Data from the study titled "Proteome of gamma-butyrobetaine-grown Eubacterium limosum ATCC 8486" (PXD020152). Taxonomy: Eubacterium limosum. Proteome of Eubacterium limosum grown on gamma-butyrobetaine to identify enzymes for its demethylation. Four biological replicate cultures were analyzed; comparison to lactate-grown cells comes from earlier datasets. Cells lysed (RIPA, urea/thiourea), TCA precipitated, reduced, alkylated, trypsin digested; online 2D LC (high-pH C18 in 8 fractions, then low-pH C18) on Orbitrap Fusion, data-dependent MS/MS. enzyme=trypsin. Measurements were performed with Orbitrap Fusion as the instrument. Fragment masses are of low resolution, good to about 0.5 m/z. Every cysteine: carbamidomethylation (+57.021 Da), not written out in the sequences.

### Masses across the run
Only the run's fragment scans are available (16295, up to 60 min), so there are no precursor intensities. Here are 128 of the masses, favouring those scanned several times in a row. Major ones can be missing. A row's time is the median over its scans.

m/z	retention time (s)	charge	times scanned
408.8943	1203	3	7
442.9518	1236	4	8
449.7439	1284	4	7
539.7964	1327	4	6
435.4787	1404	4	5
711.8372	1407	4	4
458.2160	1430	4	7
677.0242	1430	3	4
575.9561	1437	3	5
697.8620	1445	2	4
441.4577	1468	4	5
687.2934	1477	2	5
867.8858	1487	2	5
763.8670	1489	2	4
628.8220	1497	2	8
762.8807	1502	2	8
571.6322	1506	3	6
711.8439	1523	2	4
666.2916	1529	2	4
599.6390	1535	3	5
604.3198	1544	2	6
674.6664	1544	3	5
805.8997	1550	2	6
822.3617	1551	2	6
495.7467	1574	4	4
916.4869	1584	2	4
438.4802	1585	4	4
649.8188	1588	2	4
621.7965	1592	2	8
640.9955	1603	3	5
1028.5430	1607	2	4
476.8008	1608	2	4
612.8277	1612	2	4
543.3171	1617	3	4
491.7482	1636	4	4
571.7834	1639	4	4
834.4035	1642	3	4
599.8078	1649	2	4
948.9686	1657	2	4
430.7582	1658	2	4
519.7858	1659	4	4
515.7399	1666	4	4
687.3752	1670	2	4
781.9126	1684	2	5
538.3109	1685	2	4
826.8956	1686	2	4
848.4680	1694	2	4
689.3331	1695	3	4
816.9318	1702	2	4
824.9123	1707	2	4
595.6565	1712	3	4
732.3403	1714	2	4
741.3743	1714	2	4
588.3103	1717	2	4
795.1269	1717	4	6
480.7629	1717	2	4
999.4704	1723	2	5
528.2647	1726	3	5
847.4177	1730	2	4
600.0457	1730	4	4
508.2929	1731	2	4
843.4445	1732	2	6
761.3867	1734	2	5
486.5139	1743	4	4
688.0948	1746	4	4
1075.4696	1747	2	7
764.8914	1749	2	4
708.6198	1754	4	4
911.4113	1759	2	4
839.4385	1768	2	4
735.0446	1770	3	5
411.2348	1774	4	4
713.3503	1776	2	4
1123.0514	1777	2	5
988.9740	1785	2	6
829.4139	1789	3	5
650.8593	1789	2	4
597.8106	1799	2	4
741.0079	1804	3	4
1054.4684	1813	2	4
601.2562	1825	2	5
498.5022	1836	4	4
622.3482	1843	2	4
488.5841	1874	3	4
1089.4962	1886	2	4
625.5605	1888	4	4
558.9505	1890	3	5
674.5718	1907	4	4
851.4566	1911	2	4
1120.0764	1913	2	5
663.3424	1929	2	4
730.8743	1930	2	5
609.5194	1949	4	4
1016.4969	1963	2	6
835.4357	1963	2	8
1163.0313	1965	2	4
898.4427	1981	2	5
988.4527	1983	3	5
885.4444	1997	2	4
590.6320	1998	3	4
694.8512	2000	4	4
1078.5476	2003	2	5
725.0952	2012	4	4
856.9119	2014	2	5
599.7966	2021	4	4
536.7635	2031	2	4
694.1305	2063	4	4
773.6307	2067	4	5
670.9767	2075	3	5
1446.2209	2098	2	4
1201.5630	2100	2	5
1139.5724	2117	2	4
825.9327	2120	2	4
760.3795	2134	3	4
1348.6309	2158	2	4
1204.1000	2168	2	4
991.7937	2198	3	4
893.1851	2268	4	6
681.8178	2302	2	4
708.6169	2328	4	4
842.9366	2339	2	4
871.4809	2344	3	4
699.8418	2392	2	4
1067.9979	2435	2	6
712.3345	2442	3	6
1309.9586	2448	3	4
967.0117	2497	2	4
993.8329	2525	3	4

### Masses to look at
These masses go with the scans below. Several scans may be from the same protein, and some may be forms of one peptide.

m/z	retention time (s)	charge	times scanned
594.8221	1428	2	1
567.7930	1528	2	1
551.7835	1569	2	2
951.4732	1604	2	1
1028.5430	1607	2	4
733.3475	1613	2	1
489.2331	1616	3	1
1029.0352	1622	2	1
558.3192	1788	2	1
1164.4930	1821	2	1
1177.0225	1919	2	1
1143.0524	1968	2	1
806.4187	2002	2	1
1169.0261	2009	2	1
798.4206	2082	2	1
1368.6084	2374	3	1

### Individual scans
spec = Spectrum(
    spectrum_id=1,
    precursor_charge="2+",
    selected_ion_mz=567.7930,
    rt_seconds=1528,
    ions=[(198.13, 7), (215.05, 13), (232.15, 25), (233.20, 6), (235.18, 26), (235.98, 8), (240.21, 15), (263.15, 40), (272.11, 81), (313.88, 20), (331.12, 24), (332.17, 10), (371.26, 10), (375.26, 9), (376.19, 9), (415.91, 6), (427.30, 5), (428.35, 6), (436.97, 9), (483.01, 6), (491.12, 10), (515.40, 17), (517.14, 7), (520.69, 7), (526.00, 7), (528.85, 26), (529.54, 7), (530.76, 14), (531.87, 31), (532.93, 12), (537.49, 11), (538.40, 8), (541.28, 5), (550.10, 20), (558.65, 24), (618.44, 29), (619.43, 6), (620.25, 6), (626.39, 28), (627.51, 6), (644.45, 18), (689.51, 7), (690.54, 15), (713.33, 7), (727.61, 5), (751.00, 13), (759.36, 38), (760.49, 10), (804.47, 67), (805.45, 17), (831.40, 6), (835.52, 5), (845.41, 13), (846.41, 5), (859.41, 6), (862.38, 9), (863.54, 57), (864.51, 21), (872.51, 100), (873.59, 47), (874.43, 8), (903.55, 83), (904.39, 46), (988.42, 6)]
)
Best candidate: YVIDESGVPR, near certain, 99%
From: Xylulose kinase (xylB_5, A0A6N3B300)
Identified fragments:
- a2, 235.18
- b2, 263.15
- y2, 272.11
- y3, 371.26
- y4, 428.35
- y8²⁺, 436.97
- b4, 491.12
- y5, 515.40
- precursor-H2O²⁺, 558.65
- b5, 620.25
- y6-H2O, 626.39
- y6, 644.45
- b6-H2O, 689.51
- y7, 759.36
- y7+i, 760.49
- a8, 835.52
- b8-H2O, 845.41
- b8-H2O+i, 846.41
- b8, 863.54
- b8+i, 864.51
- y8, 872.51
- y8+i, 873.59

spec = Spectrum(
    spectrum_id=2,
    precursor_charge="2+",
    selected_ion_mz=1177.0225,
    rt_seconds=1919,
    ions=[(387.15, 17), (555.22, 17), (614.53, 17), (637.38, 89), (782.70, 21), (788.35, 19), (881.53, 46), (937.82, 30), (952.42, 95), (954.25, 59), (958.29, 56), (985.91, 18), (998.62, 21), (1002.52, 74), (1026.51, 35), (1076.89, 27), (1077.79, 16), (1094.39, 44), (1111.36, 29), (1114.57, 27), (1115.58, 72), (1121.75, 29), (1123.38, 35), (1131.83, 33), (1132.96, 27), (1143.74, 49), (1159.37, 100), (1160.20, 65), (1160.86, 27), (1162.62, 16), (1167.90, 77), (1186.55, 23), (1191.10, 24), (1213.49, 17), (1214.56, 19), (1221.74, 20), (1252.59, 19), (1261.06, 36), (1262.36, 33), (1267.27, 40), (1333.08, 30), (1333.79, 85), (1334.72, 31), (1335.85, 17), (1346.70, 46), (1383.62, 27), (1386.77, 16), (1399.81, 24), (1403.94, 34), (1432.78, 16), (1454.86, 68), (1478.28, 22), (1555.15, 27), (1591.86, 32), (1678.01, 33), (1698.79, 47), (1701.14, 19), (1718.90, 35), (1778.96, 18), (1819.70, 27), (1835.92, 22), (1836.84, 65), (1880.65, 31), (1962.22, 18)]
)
Best candidate: AMTTIGTSGTVFAYADEPMM[Oxidation]DK, toss-up, 45%; alternatively AMTTIGTSGTVFAYADEPM[Oxidation]MDK, toss-up, 45%
From: Xylulose kinase (xylB_5, A0A6N3B300)
Identified fragments (best match):
- b4-H2O, 387.15
- y5, 637.38
- y7, 881.53
- y8, 952.42
- y9, 1115.58
- y10, 1186.55
- y11, 1333.79
- y11+i, 1334.72
- y12, 1432.78
- b15-H2O, 1454.86
- y15, 1678.01
- y16, 1778.96
- y17, 1835.92

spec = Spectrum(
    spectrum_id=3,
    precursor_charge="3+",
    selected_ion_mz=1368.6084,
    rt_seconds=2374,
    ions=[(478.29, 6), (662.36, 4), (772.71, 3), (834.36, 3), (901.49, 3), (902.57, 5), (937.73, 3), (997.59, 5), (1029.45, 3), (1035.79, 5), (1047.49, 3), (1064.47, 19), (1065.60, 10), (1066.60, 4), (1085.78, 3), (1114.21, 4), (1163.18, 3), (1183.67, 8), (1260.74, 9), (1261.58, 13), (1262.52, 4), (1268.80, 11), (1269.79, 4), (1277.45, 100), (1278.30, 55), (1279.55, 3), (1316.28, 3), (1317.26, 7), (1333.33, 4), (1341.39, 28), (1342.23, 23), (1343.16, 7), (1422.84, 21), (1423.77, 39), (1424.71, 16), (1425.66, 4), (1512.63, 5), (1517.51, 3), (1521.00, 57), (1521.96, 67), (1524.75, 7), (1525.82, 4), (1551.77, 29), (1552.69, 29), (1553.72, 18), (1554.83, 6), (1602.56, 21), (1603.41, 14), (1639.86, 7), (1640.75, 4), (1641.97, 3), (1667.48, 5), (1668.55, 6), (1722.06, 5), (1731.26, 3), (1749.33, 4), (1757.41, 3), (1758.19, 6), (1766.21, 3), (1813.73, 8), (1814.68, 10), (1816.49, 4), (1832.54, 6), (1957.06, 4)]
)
Best candidate: EIAQMAQEYPVYQPNN[Deamidated]GWSEQDPEDWYTAAIATMR, toss-up, 60%; alternatively EIAQMAQEYPVYQPN[Deamidated]NGWSEQDPEDWYTAAIATMR, long shot, 10%; alternatively EIAQMAQEYPVYQPNNGWSEQ[Deamidated]DPEDWYTAAIATMR, long shot, 5%
From: Xylulose kinase (xylB_5, A0A6N3B300), if the peptide is right
Identified fragments (best match):
- y4, 478.29
- y6, 662.36
- y8, 834.36
- b8, 901.49
- y9, 997.59
- b9-NH3, 1047.49
- b9, 1064.47
- b9+i, 1065.60
- y18²⁺, 1085.78
- y19²⁺, 1114.21
- y10, 1183.67
- b11, 1260.74
- y22²⁺, 1277.45
- y23²⁺, 1341.39
- y24²⁺, 1422.84
- b12, 1423.77
- b12+i, 1424.71
- y26²⁺, 1521.00
- y13, 1524.75
- y13+i, 1525.82
- b13, 1551.77
- b13+i, 1552.69
- y27²⁺, 1602.56
- y14, 1639.86
- y14+i, 1640.75

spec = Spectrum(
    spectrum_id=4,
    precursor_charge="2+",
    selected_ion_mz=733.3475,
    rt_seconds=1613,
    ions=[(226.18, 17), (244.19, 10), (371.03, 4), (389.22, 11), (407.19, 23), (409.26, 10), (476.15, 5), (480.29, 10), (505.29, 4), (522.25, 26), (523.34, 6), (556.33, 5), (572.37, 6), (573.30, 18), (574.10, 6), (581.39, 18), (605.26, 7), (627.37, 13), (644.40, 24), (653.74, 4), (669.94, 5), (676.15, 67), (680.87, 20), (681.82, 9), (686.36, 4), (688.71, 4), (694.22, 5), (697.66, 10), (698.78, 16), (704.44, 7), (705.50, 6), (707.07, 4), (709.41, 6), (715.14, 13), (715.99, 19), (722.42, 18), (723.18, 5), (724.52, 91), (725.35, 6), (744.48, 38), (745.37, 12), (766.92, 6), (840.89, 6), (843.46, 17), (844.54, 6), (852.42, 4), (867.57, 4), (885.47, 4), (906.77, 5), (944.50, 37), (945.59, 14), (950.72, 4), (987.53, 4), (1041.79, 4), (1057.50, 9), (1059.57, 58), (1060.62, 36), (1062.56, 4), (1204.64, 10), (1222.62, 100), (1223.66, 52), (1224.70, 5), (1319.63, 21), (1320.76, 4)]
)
Best candidate: DKYDTVYTAFDK, near certain, 99%
From: Xylulose kinase (xylB_5, A0A6N3B300)
Identified fragments:
- b2-H2O, 226.18
- b2, 244.19
- b3-H2O, 389.22
- b3, 407.19
- y3, 409.26
- y4, 480.29
- b4-NH3, 505.29
- b4, 522.25
- b4+i, 523.34
- y5, 581.39
- b5-H2O, 605.26
- y11²⁺, 676.15
- b6-H2O, 704.44
- b6, 722.42
- precursor-H2O²⁺, 724.52
- y6, 744.48
- y6+i, 745.37
- y7, 843.46
- y7+i, 844.54
- b7-H2O, 867.57
- b7, 885.47
- y8, 944.50
- y8+i, 945.59
- b9, 1057.50
- y9, 1059.57
- y9+i, 1060.62
- b10, 1204.64
- y10, 1222.62
- y10+i, 1223.66
- b11, 1319.63
- b11+i, 1320.76

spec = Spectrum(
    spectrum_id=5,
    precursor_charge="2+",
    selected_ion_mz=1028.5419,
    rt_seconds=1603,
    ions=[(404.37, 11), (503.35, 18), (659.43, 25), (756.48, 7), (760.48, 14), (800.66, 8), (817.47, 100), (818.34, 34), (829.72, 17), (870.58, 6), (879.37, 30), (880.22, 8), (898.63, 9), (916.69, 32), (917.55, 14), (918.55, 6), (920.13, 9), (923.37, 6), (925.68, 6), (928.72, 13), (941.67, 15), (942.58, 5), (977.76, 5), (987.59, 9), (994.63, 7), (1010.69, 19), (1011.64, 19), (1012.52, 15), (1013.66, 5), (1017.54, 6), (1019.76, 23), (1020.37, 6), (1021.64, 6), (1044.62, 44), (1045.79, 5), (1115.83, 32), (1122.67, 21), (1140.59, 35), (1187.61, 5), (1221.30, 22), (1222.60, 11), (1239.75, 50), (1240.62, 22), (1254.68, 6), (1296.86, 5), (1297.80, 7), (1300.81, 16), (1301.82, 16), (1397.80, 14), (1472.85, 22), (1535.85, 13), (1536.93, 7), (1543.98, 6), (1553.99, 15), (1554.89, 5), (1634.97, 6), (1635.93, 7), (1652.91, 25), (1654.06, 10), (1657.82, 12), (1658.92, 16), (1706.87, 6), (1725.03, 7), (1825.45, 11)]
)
Best candidate: TVVVGGAGDNAAGAVGTGVVATGR, near certain, 99%
From: Xylulose kinase (xylB_5, A0A6N3B300)
Identified fragments:
- y4, 404.37
- y5, 503.35
- y7, 659.43
- b9, 756.48
- y8, 760.48
- y9, 817.47
- y9+i, 818.34
- y20²⁺, 829.72
- b10, 870.58
- y21²⁺, 879.37
- y10-H2O, 898.63
- y10, 916.69
- y10+i, 917.55
- y22²⁺, 928.72
- b11, 941.67
- b11+i, 942.58
- y11, 987.59
- b12-H2O, 994.63
- precursor-H2O²⁺, 1019.76
- y12, 1044.62
- y12+i, 1045.79
- y13, 1115.83
- b14-H2O, 1122.67
- b14, 1140.59
- b15-NH3, 1222.60
- b15, 1239.75
- b15+i, 1240.62
- b16, 1296.86
- y15, 1300.81
- y15+i, 1301.82
- b17, 1397.80
- y17, 1472.85
- b19-H2O, 1535.85
- y18, 1543.98
- b19, 1553.99
- b19+i, 1554.89
- b20-H2O, 1634.97
- b20-NH3, 1635.93
- b20, 1652.91
- b20+i, 1654.06
- y20, 1657.82
- b21-NH3, 1706.87

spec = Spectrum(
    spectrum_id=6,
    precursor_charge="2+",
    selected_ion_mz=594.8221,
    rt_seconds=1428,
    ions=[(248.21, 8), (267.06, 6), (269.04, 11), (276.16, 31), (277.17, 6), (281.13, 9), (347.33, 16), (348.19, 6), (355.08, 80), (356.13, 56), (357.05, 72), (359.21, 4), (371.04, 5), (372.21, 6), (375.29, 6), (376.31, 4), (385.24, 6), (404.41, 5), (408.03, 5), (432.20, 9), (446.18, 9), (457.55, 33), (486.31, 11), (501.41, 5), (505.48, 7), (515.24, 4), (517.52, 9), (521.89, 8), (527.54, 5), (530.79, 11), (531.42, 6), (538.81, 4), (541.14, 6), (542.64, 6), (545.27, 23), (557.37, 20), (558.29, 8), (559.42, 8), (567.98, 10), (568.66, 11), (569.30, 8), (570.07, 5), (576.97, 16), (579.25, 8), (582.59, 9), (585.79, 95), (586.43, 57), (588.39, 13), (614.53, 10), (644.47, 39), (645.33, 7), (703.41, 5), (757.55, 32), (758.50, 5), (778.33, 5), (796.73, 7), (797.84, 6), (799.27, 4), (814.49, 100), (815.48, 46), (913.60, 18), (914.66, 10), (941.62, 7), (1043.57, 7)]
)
Best candidate: AGFVGLSATHTK, near certain, 99%
From: Xylulose kinase (xylB_5, A0A6N3B300)
Identified fragments:
- b3, 276.16
- a4, 347.33
- b4, 375.29
- y3, 385.24
- a5, 404.41
- b5, 432.20
- y9²⁺, 457.55
- y4, 486.31
- y10²⁺, 530.79
- b6, 545.27
- y5, 557.37
- y5+i, 558.29
- precursor-H2O²⁺, 585.79
- y6, 644.47
- y6+i, 645.33
- b8, 703.41
- y7, 757.55
- y7+i, 758.50
- y8, 814.49
- y8+i, 815.48
- y9, 913.60
- y9+i, 914.66
- b10, 941.62
- y10-NH3, 1043.57

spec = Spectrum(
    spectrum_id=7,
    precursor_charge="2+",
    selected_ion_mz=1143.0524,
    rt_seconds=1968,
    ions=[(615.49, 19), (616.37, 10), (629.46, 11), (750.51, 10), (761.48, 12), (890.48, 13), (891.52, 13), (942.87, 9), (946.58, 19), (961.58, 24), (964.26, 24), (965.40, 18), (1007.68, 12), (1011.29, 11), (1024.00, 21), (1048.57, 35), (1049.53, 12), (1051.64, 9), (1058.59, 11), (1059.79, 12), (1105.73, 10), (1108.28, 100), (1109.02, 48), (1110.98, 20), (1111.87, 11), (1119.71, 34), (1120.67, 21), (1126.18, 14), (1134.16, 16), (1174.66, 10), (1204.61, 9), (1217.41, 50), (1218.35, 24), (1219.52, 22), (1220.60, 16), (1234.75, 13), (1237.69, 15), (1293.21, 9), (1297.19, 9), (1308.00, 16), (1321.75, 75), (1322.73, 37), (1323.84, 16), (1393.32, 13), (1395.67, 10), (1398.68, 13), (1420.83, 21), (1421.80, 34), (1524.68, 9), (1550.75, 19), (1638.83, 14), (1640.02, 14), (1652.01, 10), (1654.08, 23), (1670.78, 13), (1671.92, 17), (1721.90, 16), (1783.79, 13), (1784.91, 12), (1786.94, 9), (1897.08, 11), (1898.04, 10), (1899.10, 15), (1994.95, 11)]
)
Best candidate: LTGEYATEVSDASAM[Oxidation]QLLDVR, near certain, 99%
From: Xylulose kinase (xylB_5, A0A6N3B300)
Identified fragments:
- y5, 615.49
- y5+i, 616.37
- y7, 890.48
- b9-H2O, 946.58
- y8, 961.58
- y18²⁺, 1007.68
- y9, 1048.57
- y9+i, 1049.53
- b10, 1051.64
- y10, 1119.71
- y10+i, 1120.67
- precursor-H2O²⁺, 1134.16
- y11, 1234.75
- b12, 1237.69
- y12, 1321.75
- y12+i, 1322.73
- b14, 1395.67
- y13, 1420.83
- b15-H2O, 1524.68
- b16, 1670.78
- y16, 1721.90
- b17, 1783.79
- b17+i, 1784.91
- b18, 1897.08
- b18+i, 1898.04
- b19-NH3, 1994.95

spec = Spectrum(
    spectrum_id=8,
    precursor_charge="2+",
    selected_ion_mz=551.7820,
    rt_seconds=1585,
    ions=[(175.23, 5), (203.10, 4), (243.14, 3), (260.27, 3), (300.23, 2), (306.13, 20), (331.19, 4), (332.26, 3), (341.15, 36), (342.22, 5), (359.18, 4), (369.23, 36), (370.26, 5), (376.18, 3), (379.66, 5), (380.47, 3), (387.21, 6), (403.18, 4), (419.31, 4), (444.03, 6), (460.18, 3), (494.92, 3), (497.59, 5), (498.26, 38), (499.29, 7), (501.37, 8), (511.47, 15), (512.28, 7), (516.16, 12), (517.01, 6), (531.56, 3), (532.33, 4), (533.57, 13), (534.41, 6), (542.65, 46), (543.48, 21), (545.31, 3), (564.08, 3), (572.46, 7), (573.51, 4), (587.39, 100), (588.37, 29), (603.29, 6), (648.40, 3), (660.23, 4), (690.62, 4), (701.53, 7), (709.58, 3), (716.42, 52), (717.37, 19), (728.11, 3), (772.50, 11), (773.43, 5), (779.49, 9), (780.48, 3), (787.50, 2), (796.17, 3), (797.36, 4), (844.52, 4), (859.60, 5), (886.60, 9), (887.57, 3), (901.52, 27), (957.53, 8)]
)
Best candidate: ESGIEPAIMR, near certain, 99%
From: Xylulose kinase (xylB_5, A0A6N3B300)
Identified fragments:
- y1, 175.23
- y2, 306.13
- a4, 359.18
- b4-H2O, 369.23
- b4-H2O+i, 370.26
- b4, 387.21
- y3, 419.31
- b5-H2O, 498.26
- b5-H2O+i, 499.29
- b5, 516.16
- precursor-H2O²⁺, 542.65
- y5, 587.39
- y5+i, 588.37
- y6, 716.42
- y6+i, 717.37
- b8-H2O, 779.49
- b8-H2O+i, 780.48
- b8, 797.36
- y8, 886.60
- y8+i, 887.57

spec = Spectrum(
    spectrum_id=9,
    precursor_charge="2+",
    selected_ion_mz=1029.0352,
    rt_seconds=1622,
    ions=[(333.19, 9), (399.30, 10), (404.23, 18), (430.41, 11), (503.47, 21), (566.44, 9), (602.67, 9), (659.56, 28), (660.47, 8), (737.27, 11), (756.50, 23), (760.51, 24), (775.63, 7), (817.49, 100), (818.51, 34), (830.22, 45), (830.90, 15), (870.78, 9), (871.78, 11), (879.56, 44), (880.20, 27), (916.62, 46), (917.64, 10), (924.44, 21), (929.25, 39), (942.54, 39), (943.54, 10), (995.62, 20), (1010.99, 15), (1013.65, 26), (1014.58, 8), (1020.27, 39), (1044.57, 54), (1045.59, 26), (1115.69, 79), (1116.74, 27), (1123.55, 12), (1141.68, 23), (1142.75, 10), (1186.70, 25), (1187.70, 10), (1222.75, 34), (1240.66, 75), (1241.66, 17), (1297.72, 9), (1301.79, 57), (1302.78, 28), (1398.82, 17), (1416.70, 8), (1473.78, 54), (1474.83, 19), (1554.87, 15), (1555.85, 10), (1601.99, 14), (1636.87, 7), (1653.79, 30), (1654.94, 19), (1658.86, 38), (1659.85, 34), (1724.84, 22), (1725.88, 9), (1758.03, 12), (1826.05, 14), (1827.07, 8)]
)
Relative to scan 5, the neutral mass is about 0.99 Da heavier. The peaks in common include scan 5's y7, y8, y9, y10, y12, y13, y20²⁺ and y21²⁺.
Best candidate: TVVVGGAGDN[Deamidated]AAGAVGTGVVATGR, near certain, 98%
From: Xylulose kinase (xylB_5, A0A6N3B300)
Identified fragments:
- y3, 333.19
- b4, 399.30
- y4, 404.23
- y5, 503.47
- b7-H2O, 566.44
- y7, 659.56
- y7+i, 660.47
- b9, 756.50
- y8, 760.51
- y9, 817.49
- y9+i, 818.51
- y20²⁺, 830.22
- y21²⁺, 879.56
- y10, 916.62
- y10+i, 917.64
- b11-H2O, 924.44
- y22²⁺, 929.25
- b11, 942.54
- b11+i, 943.54
- b12-H2O, 995.62
- b12, 1013.65
- b12+i, 1014.58
- precursor-H2O²⁺, 1020.27
- y12, 1044.57
- y12+i, 1045.59
- y13, 1115.69
- y13+i, 1116.74
- b14-H2O, 1123.55
- b14, 1141.68
- b14+i, 1142.75
- y14, 1186.70
- y14+i, 1187.70
- b15-H2O, 1222.75
- b15, 1240.66
- b15+i, 1241.66
- b16, 1297.72
- y15, 1301.79
- y15+i, 1302.78
- b17, 1398.82
- y16, 1416.70
- y17, 1473.78
- y17+i, 1474.83
- b19, 1554.87
- b19+i, 1555.85
- y19, 1601.99
- b20-NH3, 1636.87
- b20, 1653.79
- b20+i, 1654.94
- y20, 1658.86
- y20+i, 1659.85
- b21, 1724.84
- b21+i, 1725.88
- y21, 1758.03
- b22, 1826.05
- b22+i, 1827.07

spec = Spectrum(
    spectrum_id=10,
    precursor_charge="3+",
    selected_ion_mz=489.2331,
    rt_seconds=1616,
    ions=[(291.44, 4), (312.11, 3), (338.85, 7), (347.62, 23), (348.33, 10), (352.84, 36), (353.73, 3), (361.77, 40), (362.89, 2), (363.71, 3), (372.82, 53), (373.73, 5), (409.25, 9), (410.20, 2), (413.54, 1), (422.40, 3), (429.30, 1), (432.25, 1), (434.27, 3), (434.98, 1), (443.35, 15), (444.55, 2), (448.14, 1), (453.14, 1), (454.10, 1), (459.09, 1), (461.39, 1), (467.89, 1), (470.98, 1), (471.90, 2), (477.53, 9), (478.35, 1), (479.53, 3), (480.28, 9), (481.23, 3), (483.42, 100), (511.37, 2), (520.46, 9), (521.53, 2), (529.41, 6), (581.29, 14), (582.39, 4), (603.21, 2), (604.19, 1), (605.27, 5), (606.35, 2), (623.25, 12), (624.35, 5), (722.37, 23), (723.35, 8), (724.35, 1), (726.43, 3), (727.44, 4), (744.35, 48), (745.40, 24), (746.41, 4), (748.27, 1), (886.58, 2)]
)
Same neutral mass as scan 4, at another charge and at about the same time. Recurring here: that scan's b6, y3, y4, y5 and y6.
Best candidate: DKYDTVYTAFDK, near certain, 99%
From: Xylulose kinase (xylB_5, A0A6N3B300)
Identified fragments:
- b5²⁺, 312.11
- b6-H2O²⁺, 352.84
- b6²⁺, 361.77
- y6-H2O²⁺, 363.71
- y6²⁺, 372.82
- y3, 409.25
- y3+i, 410.20
- y7²⁺, 422.40
- b7-H2O²⁺, 434.27
- b7²⁺, 443.35
- y4, 480.28
- y4+i, 481.23
- precursor-H2O³⁺, 483.42
- b9-H2O²⁺, 520.46
- b9²⁺, 529.41
- y5, 581.29
- y5+i, 582.39
- b5-H2O, 605.27
- b5-H2O+i, 606.35
- b5, 623.25
- b5+i, 624.35
- b6, 722.37
- b6+i, 723.35
- y6-H2O, 726.43
- y6, 744.35
- y6+i, 745.40

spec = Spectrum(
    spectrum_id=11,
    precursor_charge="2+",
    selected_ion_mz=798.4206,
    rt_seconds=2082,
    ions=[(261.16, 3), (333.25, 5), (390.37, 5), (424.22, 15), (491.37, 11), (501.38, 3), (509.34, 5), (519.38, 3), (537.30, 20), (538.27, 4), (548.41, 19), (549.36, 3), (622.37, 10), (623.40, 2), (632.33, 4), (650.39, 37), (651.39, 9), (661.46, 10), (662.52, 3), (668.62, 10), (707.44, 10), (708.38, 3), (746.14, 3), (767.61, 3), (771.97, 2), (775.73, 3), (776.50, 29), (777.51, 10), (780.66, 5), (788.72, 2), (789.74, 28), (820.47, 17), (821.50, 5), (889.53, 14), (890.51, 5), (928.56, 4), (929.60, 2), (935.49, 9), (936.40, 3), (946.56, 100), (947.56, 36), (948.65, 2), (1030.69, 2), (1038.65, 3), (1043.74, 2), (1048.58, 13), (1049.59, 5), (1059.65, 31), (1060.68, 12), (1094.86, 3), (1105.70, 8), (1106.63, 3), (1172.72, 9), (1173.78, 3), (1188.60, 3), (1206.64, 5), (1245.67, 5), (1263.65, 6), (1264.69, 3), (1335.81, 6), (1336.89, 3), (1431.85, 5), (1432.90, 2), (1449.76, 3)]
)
Best candidate: MEYLIGLDLGTGSVK, near certain, 99%
From: Xylulose kinase (xylB_5, A0A6N3B300)
Identified fragments:
- b2, 261.16
- y3, 333.25
- y4, 390.37
- b3, 424.22
- y5, 491.37
- a4, 509.34
- b4-H2O, 519.38
- b4, 537.30
- b4+i, 538.27
- y6, 548.41
- y6+i, 549.36
- a5, 622.37
- b5-H2O, 632.33
- b5, 650.39
- b5+i, 651.39
- y7, 661.46
- y7+i, 662.52
- y13²⁺, 668.62
- b6, 707.44
- b6+i, 708.38
- y8, 776.50
- y8+i, 777.51
- precursor-H2O²⁺, 789.74
- b7, 820.47
- b7+i, 821.50
- y9, 889.53
- y9+i, 890.51
- y10-H2O, 928.56
- b8, 935.49
- b8+i, 936.40
- y10, 946.56
- y10+i, 947.56
- b9-H2O, 1030.69
- b9, 1048.58
- b9+i, 1049.59
- y11, 1059.65
- y11+i, 1060.68
- b10, 1105.70
- b10+i, 1106.63
- y12, 1172.72
- y12+i, 1173.78
- b11-H2O, 1188.60
- b11, 1206.64
- b12-H2O, 1245.67
- b12, 1263.65
- b12+i, 1264.69
- y13, 1335.81
- y13+i, 1336.89
- b14-H2O, 1431.85
- b14-H2O+i, 1432.90
- b14, 1449.76

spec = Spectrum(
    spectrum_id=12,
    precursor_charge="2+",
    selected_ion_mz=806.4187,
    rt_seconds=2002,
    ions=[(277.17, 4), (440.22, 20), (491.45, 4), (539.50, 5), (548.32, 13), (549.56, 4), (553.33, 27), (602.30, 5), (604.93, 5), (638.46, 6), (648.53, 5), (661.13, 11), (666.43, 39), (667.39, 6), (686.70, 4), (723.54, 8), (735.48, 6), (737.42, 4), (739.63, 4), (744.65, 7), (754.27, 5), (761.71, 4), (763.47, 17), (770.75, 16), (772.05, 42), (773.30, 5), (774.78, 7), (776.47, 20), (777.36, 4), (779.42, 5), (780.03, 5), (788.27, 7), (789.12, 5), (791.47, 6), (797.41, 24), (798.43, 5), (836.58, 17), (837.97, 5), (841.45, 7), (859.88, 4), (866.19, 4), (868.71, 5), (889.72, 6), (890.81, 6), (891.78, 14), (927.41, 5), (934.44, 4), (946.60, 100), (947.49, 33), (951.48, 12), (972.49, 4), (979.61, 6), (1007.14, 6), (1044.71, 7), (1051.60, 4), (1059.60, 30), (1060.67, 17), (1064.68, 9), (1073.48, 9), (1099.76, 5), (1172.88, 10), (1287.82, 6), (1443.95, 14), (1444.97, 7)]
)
Compared with scan 11, this peptide measures about 16.00 Da heavier. Recurring here: scan 11's y5, y6, y8, y9, y10, y11 and y12. Moved by the same mass: that scan's b2 to 277.17, b3 to 440.22, b4 to 553.33, b5 to 666.43, b6 to 723.54.
Best candidate: M[Oxidation]EYLIGLDLGTGSVK, near certain, 99%
From: Xylulose kinase (xylB_5, A0A6N3B300)
Identified fragments:
- b2, 277.17
- b3, 440.22
- y5, 491.45
- y6, 548.32
- b4, 553.33
- a5, 638.46
- b5-H2O, 648.53
- b5, 666.43
- b5+i, 667.39
- b6, 723.54
- y8, 776.47
- y8+i, 777.36
- precursor-H2O²⁺, 797.41
- b7, 836.58
- y9, 889.72
- y10, 946.60
- y10+i, 947.49
- b8, 951.48
- y11, 1059.60
- y11+i, 1060.67
- b9, 1064.68
- y12, 1172.88

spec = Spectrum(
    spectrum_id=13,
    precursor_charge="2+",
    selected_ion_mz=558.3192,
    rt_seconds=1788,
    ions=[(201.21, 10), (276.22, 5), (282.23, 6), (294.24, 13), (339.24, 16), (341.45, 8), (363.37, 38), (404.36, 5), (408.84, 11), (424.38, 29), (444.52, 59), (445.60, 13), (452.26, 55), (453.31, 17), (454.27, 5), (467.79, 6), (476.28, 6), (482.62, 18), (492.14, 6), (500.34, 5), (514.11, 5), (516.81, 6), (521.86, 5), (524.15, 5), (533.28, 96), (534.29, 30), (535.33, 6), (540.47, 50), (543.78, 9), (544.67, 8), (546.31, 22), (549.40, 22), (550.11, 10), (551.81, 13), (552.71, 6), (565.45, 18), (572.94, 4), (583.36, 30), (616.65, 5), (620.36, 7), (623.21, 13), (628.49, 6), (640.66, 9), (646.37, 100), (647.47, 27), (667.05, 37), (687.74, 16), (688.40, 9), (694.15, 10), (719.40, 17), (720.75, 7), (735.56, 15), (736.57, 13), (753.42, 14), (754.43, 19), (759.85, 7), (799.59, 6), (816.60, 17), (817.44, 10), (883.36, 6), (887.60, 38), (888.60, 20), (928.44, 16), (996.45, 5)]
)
Best candidate: EVAGLLGLSEK, near certain, 99%
From: Xylulose kinase (xylB_5, A0A6N3B300)
Identified fragments:
- a2, 201.21
- y2, 276.22
- b3-H2O, 282.23
- b4-H2O, 339.24
- y3, 363.37
- y8²⁺, 408.84
- y9²⁺, 444.52
- b5-H2O, 452.26
- b5-H2O+i, 453.31
- y4, 476.28
- y5, 533.28
- y5+i, 534.29
- precursor-H2O²⁺, 549.40
- b6-H2O, 565.45
- b6, 583.36
- y6-H2O, 628.49
- y6, 646.37
- y6+i, 647.47
- b8-H2O, 735.56
- b8, 753.42
- y8-NH3, 799.59
- y8, 816.60
- y8+i, 817.44
- y9, 887.60
- y9+i, 888.60

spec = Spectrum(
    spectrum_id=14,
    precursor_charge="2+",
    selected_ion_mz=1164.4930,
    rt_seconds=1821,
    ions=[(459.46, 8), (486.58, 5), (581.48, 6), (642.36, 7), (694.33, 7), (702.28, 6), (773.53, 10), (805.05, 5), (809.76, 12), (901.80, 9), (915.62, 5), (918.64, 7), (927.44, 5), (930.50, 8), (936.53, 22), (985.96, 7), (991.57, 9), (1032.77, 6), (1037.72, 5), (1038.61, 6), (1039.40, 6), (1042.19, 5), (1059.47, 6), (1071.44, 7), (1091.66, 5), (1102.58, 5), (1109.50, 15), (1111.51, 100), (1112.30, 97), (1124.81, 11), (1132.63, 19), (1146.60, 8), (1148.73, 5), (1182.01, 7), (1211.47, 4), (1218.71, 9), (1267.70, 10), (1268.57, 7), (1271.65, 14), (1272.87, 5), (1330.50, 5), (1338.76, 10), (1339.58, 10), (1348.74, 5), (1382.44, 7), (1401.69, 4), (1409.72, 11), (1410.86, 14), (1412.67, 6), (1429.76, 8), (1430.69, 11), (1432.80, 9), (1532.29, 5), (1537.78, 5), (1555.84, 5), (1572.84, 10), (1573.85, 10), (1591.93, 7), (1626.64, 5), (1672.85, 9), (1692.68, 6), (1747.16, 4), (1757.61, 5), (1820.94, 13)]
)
Best candidate: YCAIQTCCFSTYAEGGGGLGR, near certain, 99%
From: Adenosylcobinamide-GDP ribazoletransferase (cobS, A0AAC9QW48)
Identified fragments:
- y5, 459.46
- y9, 773.53
- y10-H2O, 918.64
- y10, 936.53
- y11, 1037.72
- y12, 1124.81
- y13, 1271.65
- b12-H2O, 1537.78
- b12, 1555.84
- y15, 1591.93
- b13, 1626.64
- y16, 1692.68
- y17, 1820.94

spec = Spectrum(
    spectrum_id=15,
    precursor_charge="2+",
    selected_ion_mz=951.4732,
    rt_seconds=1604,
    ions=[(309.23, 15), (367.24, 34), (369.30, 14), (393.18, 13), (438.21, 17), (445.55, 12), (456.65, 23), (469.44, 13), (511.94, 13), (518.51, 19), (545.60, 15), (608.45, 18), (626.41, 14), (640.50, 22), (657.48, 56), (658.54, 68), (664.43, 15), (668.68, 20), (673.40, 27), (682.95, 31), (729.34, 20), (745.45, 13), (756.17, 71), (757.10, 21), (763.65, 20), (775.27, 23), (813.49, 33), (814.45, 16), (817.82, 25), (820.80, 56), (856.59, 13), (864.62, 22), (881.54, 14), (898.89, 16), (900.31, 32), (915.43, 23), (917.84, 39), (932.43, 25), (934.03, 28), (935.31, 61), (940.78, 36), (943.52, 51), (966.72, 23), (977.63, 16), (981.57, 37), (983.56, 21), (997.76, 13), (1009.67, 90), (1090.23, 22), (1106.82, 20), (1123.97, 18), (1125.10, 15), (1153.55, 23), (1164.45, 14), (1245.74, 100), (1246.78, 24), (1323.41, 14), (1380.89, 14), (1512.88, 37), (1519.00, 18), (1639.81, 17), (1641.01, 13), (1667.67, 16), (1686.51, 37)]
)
Best candidate: MMEINCNPVRPGLTAAK, near certain, 99%
From: Xylulose kinase (xylB_5, A0A6N3B300)
Identified fragments:
- y7-NH3, 640.50
- y7, 657.48
- y14²⁺, 756.17
- y8, 813.49
- y8+i, 814.45
- y15²⁺, 820.80
- y10, 1009.67
- y11, 1123.97
- y11+i, 1125.10
- b10, 1245.74
- b10+i, 1246.78
- b13, 1512.88
- y15, 1639.81
- y15+i, 1641.01

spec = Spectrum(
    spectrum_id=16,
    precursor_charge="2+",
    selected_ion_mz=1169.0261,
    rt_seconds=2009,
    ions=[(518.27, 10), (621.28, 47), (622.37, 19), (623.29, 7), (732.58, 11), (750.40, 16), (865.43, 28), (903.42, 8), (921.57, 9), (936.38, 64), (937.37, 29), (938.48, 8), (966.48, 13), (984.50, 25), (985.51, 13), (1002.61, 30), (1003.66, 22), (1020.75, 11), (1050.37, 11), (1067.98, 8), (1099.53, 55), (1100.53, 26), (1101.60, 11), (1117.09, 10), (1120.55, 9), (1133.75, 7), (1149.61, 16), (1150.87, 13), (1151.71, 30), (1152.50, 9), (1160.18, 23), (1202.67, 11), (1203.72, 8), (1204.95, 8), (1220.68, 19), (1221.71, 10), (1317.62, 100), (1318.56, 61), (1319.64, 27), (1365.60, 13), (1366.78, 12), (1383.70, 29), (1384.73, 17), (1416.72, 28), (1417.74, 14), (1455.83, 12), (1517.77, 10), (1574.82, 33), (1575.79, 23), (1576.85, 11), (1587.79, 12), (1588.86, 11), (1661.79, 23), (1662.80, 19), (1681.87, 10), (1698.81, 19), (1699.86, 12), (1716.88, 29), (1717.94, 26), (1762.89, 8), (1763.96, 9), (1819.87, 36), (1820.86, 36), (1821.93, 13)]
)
Best candidate: AMTTIGTSGTVFAYADEPMMDK, near certain, 99%
From: Xylulose kinase (xylB_5, A0A6N3B300)
Identified fragments:
- b5, 518.27
- y5, 621.28
- y5+i, 622.37
- y6, 750.40
- y7, 865.43
- b10-H2O, 903.42
- b10, 921.57
- y8, 936.38
- y8+i, 937.37
- b11-H2O, 1002.61
- b11-H2O+i, 1003.66
- y20²⁺, 1067.98
- y9, 1099.53
- y9+i, 1100.53
- y21²⁺, 1133.75
- b12-H2O, 1149.61
- precursor-H2O²⁺, 1160.18
- b13-H2O, 1220.68
- b13-H2O+i, 1221.71
- y11, 1317.62
- y11+i, 1318.56
- b14-H2O, 1383.70
- b14-H2O+i, 1384.73
- y12, 1416.72
- y12+i, 1417.74
- y13, 1517.77
- y14, 1574.82
- y14+i, 1575.79
- b16, 1587.79
- b16+i, 1588.86
- y15, 1661.79
- y15+i, 1662.80
- b17-H2O, 1698.81
- b17-H2O+i, 1699.86
- b17, 1716.88
- b17+i, 1717.94
- y16, 1762.89
- y16+i, 1763.96
- y17, 1819.87
- y17+i, 1820.86

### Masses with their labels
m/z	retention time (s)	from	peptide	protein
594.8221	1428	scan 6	AGFVGLSATHTK	Xylulose kinase (A0A6N3B300)
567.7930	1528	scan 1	YVIDESGVPR	Xylulose kinase (A0A6N3B300)
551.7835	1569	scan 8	ESGIEPAIMR	Xylulose kinase (A0A6N3B300)
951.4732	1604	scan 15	MMEINCNPVRPGLTAAK	Xylulose kinase (A0A6N3B300)
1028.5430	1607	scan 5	TVVVGGAGDNAAGAVGTGVVATGR	Xylulose kinase (A0A6N3B300)
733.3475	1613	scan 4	DKYDTVYTAFDK	Xylulose kinase (A0A6N3B300)
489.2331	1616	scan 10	DKYDTVYTAFDK	Xylulose kinase (A0A6N3B300)
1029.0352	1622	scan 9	TVVVGGAGDN[Deamidated]AAGAVGTGVVATGR	Xylulose kinase (A0A6N3B300)
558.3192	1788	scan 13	EVAGLLGLSEK	Xylulose kinase (A0A6N3B300)
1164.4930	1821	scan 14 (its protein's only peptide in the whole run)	YCAIQTCCFSTYAEGGGGLGR	cobS (rests on one peptide)
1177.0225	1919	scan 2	AMTTIGTSGTVFAYADEPMM[Oxidation]DK (site uncertain)	Xylulose kinase (A0A6N3B300)
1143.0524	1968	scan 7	LTGEYATEVSDASAM[Oxidation]QLLDVR	Xylulose kinase (A0A6N3B300)
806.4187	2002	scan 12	M[Oxidation]EYLIGLDLGTGSVK	Xylulose kinase (A0A6N3B300)
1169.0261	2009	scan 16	AMTTIGTSGTVFAYADEPMMDK	Xylulose kinase (A0A6N3B300)
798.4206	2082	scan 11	MEYLIGLDLGTGSVK	Xylulose kinase (A0A6N3B300)
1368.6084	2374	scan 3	EIAQMAQEYPVYQPNN[Deamidated]GWSEQDPEDWYTAAIATMR (uncertain)	Xylulose kinase (A0A6N3B300), if the peptide is right

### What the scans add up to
- Scans 1, 2, 4, 5, 6, 7, 8, 9, 10, 11, 12, 13, 15 and 16: 10 peptides of Xylulose kinase (xylB_5, A0A6N3B300). These scans cover residues 1-15, 60-69, 121-137, 166-186, 221-277, 356-367, 391-400 and 475-486 of its 501 residues. Scan 3 may belong here too.